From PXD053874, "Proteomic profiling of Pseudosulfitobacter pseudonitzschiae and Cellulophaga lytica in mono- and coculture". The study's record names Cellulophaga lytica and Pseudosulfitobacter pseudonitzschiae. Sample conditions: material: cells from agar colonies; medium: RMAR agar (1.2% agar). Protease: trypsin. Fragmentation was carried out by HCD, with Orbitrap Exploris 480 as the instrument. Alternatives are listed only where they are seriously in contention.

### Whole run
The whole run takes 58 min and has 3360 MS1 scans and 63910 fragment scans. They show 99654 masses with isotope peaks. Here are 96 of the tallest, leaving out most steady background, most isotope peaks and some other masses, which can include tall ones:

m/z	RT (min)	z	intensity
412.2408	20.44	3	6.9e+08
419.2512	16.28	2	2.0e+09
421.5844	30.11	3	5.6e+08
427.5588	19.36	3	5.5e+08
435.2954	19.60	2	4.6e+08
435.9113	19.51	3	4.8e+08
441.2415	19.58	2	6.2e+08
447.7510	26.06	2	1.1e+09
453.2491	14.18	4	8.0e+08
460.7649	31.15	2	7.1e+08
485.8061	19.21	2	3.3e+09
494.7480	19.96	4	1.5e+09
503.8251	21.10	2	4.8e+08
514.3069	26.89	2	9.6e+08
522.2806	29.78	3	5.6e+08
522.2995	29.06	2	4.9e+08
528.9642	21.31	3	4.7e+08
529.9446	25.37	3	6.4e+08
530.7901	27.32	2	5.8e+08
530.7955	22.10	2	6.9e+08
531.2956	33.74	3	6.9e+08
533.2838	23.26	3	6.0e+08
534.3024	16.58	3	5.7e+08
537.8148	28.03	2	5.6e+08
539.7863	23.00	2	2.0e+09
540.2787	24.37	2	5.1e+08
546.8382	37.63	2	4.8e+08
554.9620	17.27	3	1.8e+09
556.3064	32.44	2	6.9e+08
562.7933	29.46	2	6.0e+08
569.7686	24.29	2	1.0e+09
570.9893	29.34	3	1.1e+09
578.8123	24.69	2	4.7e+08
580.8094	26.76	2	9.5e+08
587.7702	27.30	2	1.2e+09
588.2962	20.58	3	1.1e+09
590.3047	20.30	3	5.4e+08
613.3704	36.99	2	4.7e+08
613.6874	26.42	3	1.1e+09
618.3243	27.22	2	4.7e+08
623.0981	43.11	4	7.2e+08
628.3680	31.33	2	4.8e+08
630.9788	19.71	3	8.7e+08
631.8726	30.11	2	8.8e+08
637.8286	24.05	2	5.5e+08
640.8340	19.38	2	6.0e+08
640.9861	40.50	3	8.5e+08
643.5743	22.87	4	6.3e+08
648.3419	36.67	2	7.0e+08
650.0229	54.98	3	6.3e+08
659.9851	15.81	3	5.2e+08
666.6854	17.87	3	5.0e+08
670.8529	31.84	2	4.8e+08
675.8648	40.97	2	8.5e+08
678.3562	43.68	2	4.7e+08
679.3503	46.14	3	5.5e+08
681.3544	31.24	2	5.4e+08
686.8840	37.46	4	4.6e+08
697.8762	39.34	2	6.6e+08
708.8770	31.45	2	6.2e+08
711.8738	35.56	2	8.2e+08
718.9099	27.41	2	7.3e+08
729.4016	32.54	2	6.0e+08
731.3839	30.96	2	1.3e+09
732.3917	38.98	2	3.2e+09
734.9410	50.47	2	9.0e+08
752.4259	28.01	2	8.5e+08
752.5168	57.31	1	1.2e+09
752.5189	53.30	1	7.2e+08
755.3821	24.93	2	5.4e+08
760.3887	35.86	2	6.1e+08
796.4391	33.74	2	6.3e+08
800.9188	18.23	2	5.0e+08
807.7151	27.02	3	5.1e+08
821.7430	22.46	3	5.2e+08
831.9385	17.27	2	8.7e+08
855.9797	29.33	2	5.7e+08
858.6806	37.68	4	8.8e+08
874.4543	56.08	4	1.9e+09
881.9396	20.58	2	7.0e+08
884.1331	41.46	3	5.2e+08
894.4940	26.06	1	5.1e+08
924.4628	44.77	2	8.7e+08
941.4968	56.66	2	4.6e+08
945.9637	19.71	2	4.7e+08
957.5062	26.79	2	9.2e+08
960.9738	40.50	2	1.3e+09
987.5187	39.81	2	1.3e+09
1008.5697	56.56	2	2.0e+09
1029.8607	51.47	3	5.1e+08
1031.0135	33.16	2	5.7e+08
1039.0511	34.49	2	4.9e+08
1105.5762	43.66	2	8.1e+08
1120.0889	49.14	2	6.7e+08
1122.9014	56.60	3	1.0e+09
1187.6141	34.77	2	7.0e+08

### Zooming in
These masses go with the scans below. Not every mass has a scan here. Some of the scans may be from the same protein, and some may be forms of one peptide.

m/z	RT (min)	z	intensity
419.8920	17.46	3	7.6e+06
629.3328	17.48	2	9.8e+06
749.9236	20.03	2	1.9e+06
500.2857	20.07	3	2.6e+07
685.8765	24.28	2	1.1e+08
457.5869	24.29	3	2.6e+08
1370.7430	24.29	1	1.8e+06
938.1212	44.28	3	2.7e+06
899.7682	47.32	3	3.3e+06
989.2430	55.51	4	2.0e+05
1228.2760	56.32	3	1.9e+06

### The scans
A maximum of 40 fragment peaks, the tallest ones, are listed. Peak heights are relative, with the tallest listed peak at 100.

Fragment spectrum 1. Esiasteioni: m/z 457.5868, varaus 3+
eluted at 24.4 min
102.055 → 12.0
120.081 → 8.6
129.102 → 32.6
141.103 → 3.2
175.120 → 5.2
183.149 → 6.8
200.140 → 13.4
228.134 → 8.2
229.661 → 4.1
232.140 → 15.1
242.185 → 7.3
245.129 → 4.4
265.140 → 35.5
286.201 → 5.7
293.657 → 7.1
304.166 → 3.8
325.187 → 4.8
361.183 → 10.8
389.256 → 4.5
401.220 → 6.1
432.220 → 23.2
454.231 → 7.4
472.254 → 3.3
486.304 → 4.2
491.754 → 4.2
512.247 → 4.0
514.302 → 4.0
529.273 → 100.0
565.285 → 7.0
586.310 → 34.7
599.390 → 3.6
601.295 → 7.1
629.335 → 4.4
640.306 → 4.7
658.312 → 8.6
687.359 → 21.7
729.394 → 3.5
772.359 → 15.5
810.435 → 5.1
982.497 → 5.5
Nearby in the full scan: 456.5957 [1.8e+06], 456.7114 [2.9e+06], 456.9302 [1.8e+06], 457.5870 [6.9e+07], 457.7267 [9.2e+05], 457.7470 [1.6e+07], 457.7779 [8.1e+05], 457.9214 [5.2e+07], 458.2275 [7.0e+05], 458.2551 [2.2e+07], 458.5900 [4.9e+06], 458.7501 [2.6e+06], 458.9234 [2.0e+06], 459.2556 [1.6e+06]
Peak assignments: 102.055 (imm. E), 120.081 (imm. F), 175.120 (y1), 200.140 (int(IN-CO)), 228.134 (int(IN)), 232.140 (y2), 242.185 (b2), 245.129 (int(FP)), 265.140 (y5^2), 325.187 (int(PIN)), 361.183 (y3), 389.256 (b3), 432.220 (y4), 454.231 (int(PINE)), 472.254 (int(FPIN)), 486.304 (b4), 491.754 (y9^2), 512.247 (y5-NH3), 529.273 (y5), 565.285 (y10^2), 599.390 (b5), 629.335 (y11^2), 640.306 (y6-H2O), 658.312 (y6), 772.359 (y7), 982.497 (y9)
Best hit: IKFPINEPAEGR [99%]

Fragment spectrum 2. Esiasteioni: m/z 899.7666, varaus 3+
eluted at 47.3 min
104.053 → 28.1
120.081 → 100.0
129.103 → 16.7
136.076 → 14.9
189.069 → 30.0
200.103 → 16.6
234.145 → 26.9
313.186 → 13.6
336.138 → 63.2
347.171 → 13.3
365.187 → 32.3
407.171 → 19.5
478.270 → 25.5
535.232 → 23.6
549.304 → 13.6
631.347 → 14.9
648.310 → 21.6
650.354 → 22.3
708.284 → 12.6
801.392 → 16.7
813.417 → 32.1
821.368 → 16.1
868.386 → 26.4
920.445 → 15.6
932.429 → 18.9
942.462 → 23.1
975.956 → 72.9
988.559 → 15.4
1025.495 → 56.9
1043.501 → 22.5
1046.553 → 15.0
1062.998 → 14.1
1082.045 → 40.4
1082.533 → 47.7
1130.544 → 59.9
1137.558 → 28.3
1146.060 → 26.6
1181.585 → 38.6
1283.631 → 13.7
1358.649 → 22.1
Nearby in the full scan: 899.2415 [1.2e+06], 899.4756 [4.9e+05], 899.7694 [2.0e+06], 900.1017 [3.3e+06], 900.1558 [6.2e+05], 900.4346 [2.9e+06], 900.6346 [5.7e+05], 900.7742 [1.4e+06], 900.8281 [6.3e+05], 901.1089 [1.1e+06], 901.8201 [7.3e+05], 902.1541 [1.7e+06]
Peak assignments: 104.053 (imm. M), 120.081 (imm. F), 129.103 (y1-H2O), 136.076 (imm. Y), 189.069 (b2), 200.103 (int(AQ)), 234.145 (y2), 313.186 (int(AQL)), 336.138 (b3), 347.171 (y3-H2O), 365.187 (y3), 407.171 (b4), 478.270 (y4), 535.232 (b5), 549.304 (y5), 648.310 (b6), 650.354 (y6), 801.392 (y14^2), 813.417 (y7), 932.429 (y16^2), 942.462 (y8), 975.956 (y17^2), 1025.495 (y18^2), 1043.501 (y9), 1082.045 (y19^2), 1130.544 (y10), 1137.558 (y20-NH3^2), 1146.060 (y20^2), 1181.585 (y21^2), 1283.631 (y23^2), 1358.649 (y12)
Best hit: MGFAQLVSFDDKDISTEYTALMSK [99%]

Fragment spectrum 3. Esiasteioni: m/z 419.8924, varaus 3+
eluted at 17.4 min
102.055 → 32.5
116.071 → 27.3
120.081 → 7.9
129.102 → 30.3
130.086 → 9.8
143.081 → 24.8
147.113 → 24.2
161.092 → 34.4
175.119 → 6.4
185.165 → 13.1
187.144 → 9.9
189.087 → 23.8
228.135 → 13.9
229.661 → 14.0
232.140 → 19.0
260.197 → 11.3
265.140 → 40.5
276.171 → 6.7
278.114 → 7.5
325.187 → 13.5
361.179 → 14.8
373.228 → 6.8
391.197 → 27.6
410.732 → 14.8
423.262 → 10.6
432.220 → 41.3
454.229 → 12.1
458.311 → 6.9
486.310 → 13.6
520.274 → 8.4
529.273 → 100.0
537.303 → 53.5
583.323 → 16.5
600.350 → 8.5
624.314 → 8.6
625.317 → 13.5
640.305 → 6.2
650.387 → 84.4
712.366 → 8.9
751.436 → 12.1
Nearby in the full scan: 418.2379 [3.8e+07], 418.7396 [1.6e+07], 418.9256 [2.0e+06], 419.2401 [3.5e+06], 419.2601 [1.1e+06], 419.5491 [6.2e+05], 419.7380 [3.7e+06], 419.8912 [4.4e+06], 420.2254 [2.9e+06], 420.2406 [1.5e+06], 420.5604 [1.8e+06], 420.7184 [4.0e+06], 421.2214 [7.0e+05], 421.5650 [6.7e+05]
Relative to scan 1, the neutral mass is about 113.08 Da lighter. Recurring here: that scan's y1, y2, y4, y5 and y5^2. Shifted by that mass: that scan's b3 to 276.171 (b2 here), b5 to 486.310 (b4 here).
Peak assignments: 102.055 (imm. E), 120.081 (imm. F), 175.119 (y1), 232.140 (y2), 265.140 (y5^2), 276.171 (b2), 325.187 (int(PIN)), 432.220 (y4), 454.229 (int(PINE)), 458.311 (a4), 486.310 (b4), 529.273 (y5), 583.323 (b5-NH3), 600.350 (b5), 640.305 (y6-H2O), 712.366 (b6-NH3)
Best hit: KFPINEPAEGR [99%]

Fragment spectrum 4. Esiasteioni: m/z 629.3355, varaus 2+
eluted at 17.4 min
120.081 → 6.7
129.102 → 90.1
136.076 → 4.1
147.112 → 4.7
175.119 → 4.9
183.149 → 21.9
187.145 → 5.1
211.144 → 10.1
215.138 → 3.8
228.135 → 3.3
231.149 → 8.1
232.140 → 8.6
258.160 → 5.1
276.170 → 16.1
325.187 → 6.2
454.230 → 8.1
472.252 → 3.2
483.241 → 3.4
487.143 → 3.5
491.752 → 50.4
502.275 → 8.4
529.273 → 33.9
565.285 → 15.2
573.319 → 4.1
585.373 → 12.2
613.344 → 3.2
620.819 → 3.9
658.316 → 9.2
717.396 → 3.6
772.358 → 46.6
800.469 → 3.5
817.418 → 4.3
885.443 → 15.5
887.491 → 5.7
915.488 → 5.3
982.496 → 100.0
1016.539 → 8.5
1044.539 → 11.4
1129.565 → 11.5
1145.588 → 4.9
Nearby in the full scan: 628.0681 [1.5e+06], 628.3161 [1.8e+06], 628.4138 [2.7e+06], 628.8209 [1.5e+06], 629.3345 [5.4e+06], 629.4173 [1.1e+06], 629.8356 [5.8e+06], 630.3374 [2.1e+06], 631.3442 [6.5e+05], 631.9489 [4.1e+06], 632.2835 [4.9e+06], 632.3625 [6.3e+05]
The same neutral mass as scan 3, at another charge and at about the same time. Shared peaks include scan 3's b2, y1, y2 and y5.
Peak assignments: 120.081 (imm. F), 175.119 (y1), 183.149 (int(PI-CO)), 211.144 (int(PI)), 228.135 (int(IN)), 232.140 (y2), 258.160 (b2-H2O), 276.170 (b2), 325.187 (int(PIN)), 454.230 (int(PINE)), 472.252 (int(FPIN)), 483.241 (y9-NH3^2), 491.752 (y9^2), 529.273 (y5), 565.285 (y10^2), 620.819 (parent-NH3^2), 658.316 (y6), 772.358 (y7), 885.443 (y8), 982.496 (y9), 1129.565 (y10)
Best hit: KFPINEPAEGR [99%]

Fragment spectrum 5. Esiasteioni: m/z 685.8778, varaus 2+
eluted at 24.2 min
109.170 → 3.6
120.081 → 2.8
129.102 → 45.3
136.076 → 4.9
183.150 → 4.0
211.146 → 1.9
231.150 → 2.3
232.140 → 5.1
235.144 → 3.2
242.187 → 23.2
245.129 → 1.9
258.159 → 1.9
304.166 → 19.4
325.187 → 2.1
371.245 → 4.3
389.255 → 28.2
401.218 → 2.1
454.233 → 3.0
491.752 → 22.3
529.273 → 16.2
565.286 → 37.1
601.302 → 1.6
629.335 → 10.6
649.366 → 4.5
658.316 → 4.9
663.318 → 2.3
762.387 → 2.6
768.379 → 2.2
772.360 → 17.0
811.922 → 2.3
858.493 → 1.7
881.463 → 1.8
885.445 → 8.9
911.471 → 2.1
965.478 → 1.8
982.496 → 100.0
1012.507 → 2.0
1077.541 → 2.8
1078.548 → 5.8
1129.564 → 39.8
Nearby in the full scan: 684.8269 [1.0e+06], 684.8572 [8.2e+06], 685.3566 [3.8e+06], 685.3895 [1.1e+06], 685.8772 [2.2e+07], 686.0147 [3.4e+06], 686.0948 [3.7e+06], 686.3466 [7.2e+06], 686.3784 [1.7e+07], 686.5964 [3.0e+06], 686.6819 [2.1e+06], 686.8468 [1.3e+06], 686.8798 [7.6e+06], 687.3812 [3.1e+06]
The same neutral mass as scan 1, at another charge and at about the same time. The peaks in common include scan 1's y2, y5, y6, y7, y9, y9^2, y10^2 and y11^2.
Peak assignments: 120.081 (imm. F), 183.150 (int(PI-CO)), 211.146 (int(PI)), 232.140 (y2), 242.187 (b2), 245.129 (int(FP)), 325.187 (int(PIN)), 371.245 (b3-H2O), 389.255 (b3), 454.233 (int(PINE)), 491.752 (y9^2), 529.273 (y5), 565.286 (y10^2), 629.335 (y11^2), 658.316 (y6), 772.360 (y7), 885.445 (y8), 965.478 (y9-NH3), 982.496 (y9), 1129.564 (y10)
Best hit: IKFPINEPAEGR [99%]

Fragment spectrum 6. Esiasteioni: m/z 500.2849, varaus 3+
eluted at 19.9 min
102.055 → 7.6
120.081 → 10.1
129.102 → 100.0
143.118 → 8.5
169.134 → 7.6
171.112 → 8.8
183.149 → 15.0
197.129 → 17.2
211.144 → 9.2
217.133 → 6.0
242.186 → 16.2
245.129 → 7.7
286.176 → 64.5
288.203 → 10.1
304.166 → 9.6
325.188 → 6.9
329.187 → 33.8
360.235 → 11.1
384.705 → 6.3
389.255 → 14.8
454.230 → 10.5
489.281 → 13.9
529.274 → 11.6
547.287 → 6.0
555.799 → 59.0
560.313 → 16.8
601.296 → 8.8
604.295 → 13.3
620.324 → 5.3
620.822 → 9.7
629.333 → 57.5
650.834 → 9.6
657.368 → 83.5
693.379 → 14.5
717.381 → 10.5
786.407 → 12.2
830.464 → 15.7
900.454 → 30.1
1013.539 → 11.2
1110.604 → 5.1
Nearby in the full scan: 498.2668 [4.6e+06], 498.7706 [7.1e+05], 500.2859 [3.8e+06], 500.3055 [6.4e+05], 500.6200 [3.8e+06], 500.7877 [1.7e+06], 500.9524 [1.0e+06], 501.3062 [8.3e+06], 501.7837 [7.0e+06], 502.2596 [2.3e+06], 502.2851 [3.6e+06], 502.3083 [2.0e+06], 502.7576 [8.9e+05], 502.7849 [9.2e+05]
Relative to scan 5, the neutral mass is about 128.09 Da heavier. The peaks in common include scan 5's b2 and b3. Moved by the same mass: scan 5's y2 to 360.235 (y3 here), y5 to 657.368 (y6 here), y6 to 786.407 (y7 here), y7 to 900.454 (y8 here), y8 to 1013.539 (y9 here).
Peak assignments: 102.055 (imm. E), 120.081 (imm. F), 129.102 (y1-H2O), 183.149 (int(PI-CO)), 211.144 (int(PI)), 217.133 (int(FP-CO)), 242.186 (b2), 245.129 (int(FP)), 325.188 (int(PIN)), 329.187 (y6^2), 360.235 (y3), 384.705 (y7-H2O^2), 389.255 (b3), 454.230 (int(PINE)), 489.281 (y4), 547.287 (y10-NH3^2), 555.799 (y10^2), 560.313 (y5), 620.324 (y11-H2O^2), 620.822 (y11-NH3^2), 629.333 (y11^2), 657.368 (y6), 693.379 (y12^2), 786.407 (y7), 900.454 (y8), 1013.539 (y9)
Best hit: IKFPINEPAEGRK [99%]

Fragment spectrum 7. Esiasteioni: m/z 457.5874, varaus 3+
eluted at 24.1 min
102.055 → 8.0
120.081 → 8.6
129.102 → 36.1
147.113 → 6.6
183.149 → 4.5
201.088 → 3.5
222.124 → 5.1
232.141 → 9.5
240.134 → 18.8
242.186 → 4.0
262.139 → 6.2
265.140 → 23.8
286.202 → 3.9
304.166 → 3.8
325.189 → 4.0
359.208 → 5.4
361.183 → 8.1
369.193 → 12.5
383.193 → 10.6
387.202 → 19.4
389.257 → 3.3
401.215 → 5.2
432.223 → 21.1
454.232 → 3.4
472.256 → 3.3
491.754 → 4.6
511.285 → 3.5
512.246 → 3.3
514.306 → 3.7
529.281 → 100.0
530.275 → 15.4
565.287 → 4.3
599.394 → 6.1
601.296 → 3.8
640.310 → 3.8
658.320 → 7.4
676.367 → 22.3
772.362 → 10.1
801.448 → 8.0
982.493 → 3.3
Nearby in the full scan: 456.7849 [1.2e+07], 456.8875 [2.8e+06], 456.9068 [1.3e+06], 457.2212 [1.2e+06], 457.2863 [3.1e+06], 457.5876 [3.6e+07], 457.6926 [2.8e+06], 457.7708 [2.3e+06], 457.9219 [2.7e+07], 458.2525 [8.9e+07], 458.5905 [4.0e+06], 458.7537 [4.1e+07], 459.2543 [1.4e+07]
The same neutral mass as scan 5, in a different charge state and at about the same time. The peaks in common include scan 5's b3, y2, y5, y6, y7, y9, y9^2 and y10^2.
Peak assignments: 102.055 (imm. E), 120.081 (imm. F), 201.088 (int(AE)), 232.141 (y2), 242.186 (b2), 265.140 (y5^2), 325.189 (int(PIN)), 361.183 (y3), 389.257 (b3), 432.223 (y4), 454.232 (int(PINE)), 472.256 (int(FPIN)), 491.754 (y9^2), 512.246 (y5-NH3), 529.281 (y5), 565.287 (y10^2), 599.394 (b5), 640.310 (y6-H2O), 658.320 (y6), 772.362 (y7), 982.493 (y9)
Best hit: IKFPINEPAEGR [99%]

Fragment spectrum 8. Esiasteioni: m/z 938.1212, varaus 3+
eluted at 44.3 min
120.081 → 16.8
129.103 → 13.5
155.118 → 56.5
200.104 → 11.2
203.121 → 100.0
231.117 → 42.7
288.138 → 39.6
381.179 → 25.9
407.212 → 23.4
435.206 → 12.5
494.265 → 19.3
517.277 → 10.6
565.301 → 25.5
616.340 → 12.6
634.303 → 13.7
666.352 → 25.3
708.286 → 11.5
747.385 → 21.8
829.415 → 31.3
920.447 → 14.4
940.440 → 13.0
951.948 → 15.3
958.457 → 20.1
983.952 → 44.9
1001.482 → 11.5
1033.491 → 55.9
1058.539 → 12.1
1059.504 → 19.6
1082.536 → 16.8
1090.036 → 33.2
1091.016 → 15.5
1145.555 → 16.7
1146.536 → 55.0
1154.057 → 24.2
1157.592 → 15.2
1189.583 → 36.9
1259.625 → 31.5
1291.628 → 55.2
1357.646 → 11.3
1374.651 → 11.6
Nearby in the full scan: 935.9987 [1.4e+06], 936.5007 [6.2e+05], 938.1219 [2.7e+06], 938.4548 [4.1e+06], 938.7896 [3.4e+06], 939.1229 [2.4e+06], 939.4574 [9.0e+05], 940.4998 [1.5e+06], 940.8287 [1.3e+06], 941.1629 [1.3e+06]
Peak assignments: 120.081 (imm. F), 129.103 (y1-H2O), 200.104 (int(AQ)), 203.121 (a2), 231.117 (b2), 288.138 (b3), 381.179 (y3), 407.212 (a4), 435.206 (b4), 494.265 (y4), 565.301 (y5), 634.303 (b6), 666.352 (y6), 747.385 (b7), 829.415 (y7), 940.440 (y16^2), 951.948 (y17-CH4SO^2), 958.457 (y8), 983.952 (y17^2), 1001.482 (y18-CH4SO^2), 1033.491 (y18^2), 1059.504 (y9), 1082.536 (y10-CH4SO), 1090.036 (y19^2), 1145.555 (y20-NH3^2), 1146.536 (y10), 1154.057 (y20^2), 1189.583 (y21^2), 1259.625 (y11), 1291.628 (y23^2), 1374.651 (y12)
Best hit: VMGFAQLVSFDDKDISTEYTALM[+15.9949]SK [99%]

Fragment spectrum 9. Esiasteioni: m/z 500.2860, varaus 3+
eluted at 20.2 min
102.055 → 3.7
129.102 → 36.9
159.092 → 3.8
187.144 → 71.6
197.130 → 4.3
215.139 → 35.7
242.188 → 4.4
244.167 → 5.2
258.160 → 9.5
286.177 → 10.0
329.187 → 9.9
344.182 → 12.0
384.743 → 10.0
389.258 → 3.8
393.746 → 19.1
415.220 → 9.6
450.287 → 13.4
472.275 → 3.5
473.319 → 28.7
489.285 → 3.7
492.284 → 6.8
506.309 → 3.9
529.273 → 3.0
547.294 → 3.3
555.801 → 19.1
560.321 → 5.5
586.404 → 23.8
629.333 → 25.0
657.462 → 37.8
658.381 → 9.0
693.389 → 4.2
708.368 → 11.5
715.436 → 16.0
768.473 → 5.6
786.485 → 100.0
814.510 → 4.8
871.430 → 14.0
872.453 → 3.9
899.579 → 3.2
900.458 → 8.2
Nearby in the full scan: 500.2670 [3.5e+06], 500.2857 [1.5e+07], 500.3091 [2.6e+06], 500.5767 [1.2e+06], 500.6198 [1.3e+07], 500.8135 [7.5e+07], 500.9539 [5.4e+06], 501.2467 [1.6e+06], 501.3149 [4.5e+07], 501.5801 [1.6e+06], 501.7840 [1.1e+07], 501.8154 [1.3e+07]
Same precursor as scan 6 and at about the same time. Shared peaks include that scan's b3, y4, y5, y6^2, y8, y10^2, y11^2 and y12^2.
Peak assignments: 102.055 (imm. E), 129.102 (y1-H2O), 242.188 (b2), 329.187 (y6^2), 389.258 (b3), 489.285 (y4), 547.294 (y10-NH3^2), 555.801 (y10^2), 560.321 (y5), 629.333 (y11^2), 693.389 (y12^2), 900.458 (y8)
Best hit: IKFPINEPAEGRK [90%]
Probable co-eluting peptide: TLEALGLRK/2 at m/z 500.81, with 215.139 (b2), 344.182 (b3), 415.220 (b4), 473.319 (y4), 586.404 (y5), 786.485 (y7), 899.579 (y8)

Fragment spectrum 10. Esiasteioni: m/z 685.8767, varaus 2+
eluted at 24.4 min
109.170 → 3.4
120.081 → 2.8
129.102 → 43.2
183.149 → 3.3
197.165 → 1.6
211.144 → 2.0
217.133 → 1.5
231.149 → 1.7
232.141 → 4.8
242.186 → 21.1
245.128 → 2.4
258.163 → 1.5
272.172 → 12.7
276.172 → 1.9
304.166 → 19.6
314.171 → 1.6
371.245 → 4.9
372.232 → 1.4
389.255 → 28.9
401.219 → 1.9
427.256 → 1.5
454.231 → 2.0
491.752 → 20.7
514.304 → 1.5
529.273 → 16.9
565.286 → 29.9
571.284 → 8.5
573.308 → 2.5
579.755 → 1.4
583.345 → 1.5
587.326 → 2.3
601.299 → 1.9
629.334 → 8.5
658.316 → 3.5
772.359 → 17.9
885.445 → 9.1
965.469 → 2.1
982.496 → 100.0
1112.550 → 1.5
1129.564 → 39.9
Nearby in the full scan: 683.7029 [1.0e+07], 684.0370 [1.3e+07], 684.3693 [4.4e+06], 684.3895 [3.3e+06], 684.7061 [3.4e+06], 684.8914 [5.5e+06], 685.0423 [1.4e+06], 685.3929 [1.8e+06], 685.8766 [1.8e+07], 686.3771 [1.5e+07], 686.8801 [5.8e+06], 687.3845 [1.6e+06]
The same neutral mass as scan 1, in a different charge state and at about the same time. Shared peaks include that scan's y2, y5, y6, y7, y9, y9^2, y10^2 and y11^2.
Peak assignments: 120.081 (imm. F), 183.149 (int(PI-CO)), 211.144 (int(PI)), 217.133 (int(FP-CO)), 232.141 (y2), 242.186 (b2), 245.128 (int(FP)), 276.172 (int(KF)), 371.245 (b3-H2O), 372.232 (b3-NH3), 389.255 (b3), 454.231 (int(PINE)), 491.752 (y9^2), 529.273 (y5), 565.286 (y10^2), 629.334 (y11^2), 658.316 (y6), 772.359 (y7), 885.445 (y8), 965.469 (y9-NH3), 982.496 (y9), 1129.564 (y10)
Best hit: IKFPINEPAEGR [99%]

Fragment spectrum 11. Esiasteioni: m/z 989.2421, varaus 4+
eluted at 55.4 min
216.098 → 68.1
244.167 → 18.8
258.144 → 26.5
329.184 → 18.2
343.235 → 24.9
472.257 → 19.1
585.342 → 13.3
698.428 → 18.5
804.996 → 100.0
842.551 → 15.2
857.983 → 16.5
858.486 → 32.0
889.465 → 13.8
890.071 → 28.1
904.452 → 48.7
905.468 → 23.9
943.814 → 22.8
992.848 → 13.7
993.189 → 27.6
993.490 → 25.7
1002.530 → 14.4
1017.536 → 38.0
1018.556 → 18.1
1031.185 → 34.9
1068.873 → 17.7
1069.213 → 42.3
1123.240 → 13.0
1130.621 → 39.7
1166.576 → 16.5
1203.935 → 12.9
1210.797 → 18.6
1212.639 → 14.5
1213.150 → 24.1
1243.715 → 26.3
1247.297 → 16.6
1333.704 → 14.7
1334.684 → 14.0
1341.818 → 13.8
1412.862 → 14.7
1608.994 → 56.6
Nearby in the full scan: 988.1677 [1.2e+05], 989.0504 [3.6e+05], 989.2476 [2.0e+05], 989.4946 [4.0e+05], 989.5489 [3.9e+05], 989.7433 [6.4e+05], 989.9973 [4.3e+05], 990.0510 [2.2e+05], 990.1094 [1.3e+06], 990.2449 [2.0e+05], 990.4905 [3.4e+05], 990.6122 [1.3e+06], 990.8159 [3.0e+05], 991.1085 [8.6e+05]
Peak assignments: 216.098 (b2), 329.184 (b3), 889.465 (y25^3), 943.814 (y26^3), 992.848 (y27^3), 993.189 (y27^3 13C), 1031.185 (y28^3), 1068.873 (y29^3), 1069.213 (y29^3 13C), 1123.240 (y30^3), 1212.639 (y22^2), 1213.150 (y22^2 13C), 1333.704 (y25^2)
Best hit: SQIEEYIDFYNGAGVQHMALATDNIIETVTALRDR [90%]
Probable co-eluting peptide: TVGLPVAMAALLILNNKIK/2 at m/z 990.11, with 258.144 (b3), 842.551 (y7), 1210.797 (y11), 1608.994 (y15)

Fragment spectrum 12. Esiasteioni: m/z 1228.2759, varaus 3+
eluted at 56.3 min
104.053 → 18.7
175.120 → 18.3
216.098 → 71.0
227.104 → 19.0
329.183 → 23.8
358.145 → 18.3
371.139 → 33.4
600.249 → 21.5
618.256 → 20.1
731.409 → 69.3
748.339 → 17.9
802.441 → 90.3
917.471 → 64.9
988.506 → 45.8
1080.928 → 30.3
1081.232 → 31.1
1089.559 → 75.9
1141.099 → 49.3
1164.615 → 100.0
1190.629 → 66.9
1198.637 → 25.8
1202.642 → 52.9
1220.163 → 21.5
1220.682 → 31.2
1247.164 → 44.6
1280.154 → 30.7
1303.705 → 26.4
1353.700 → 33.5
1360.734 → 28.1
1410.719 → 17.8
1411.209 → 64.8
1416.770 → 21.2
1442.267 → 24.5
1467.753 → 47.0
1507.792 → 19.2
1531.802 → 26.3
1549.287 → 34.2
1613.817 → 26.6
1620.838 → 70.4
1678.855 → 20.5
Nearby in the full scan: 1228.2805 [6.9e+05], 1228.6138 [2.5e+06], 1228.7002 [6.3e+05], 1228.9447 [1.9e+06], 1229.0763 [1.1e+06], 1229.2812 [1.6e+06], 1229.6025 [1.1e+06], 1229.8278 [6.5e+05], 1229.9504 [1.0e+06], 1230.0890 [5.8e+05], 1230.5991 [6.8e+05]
Peak assignments: 104.053 (imm. M), 175.120 (y1), 216.098 (b2), 329.183 (b3), 1141.099 (y22^2), 1410.719 (y26^2), 1416.770 (y13)
Best hit: SQIEEYIDFYNGAGVQHMALATDNIIETVTALR [60%] / something unlisted [40%]

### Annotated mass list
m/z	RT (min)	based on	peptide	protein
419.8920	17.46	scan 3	KFPINEPAEGR	4-hydroxyphenylpyruvate dioxygenase (F0REV1)
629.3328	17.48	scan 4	KFPINEPAEGR	4-hydroxyphenylpyruvate dioxygenase (F0REV1)
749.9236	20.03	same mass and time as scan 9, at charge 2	IKFPINEPAEGRK	4-hydroxyphenylpyruvate dioxygenase (F0REV1)
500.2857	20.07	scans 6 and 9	IKFPINEPAEGRK	4-hydroxyphenylpyruvate dioxygenase (F0REV1)
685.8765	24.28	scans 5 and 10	IKFPINEPAEGR	4-hydroxyphenylpyruvate dioxygenase (F0REV1)
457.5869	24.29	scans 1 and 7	IKFPINEPAEGR	4-hydroxyphenylpyruvate dioxygenase (F0REV1)
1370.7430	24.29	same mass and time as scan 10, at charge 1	IKFPINEPAEGR	4-hydroxyphenylpyruvate dioxygenase (F0REV1)
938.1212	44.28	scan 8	VMGFAQLVSFDDKDISTEYTALM[+15.9949]SK	4-hydroxyphenylpyruvate dioxygenase (F0REV1)
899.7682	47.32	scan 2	MGFAQLVSFDDKDISTEYTALMSK	4-hydroxyphenylpyruvate dioxygenase (F0REV1)
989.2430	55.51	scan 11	SQIEEYIDFYNGAGVQHMALATDNIIETVTALRDR	4-hydroxyphenylpyruvate dioxygenase (F0REV1)
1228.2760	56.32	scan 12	SQIEEYIDFYNGAGVQHMALATDNIIETVTALR (uncertain)	4-hydroxyphenylpyruvate dioxygenase (F0REV1), if the peptide is right

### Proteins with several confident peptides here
- Scans 1, 2, 3, 4, 5, 6, 7, 8, 9, 10 and 11: 6 peptides of 4-hydroxyphenylpyruvate dioxygenase (Celly_1077, F0REV1). These scans cover residues 206-230, 239-251 and 253-287 of its 380 residues. Scan 12 may belong here too.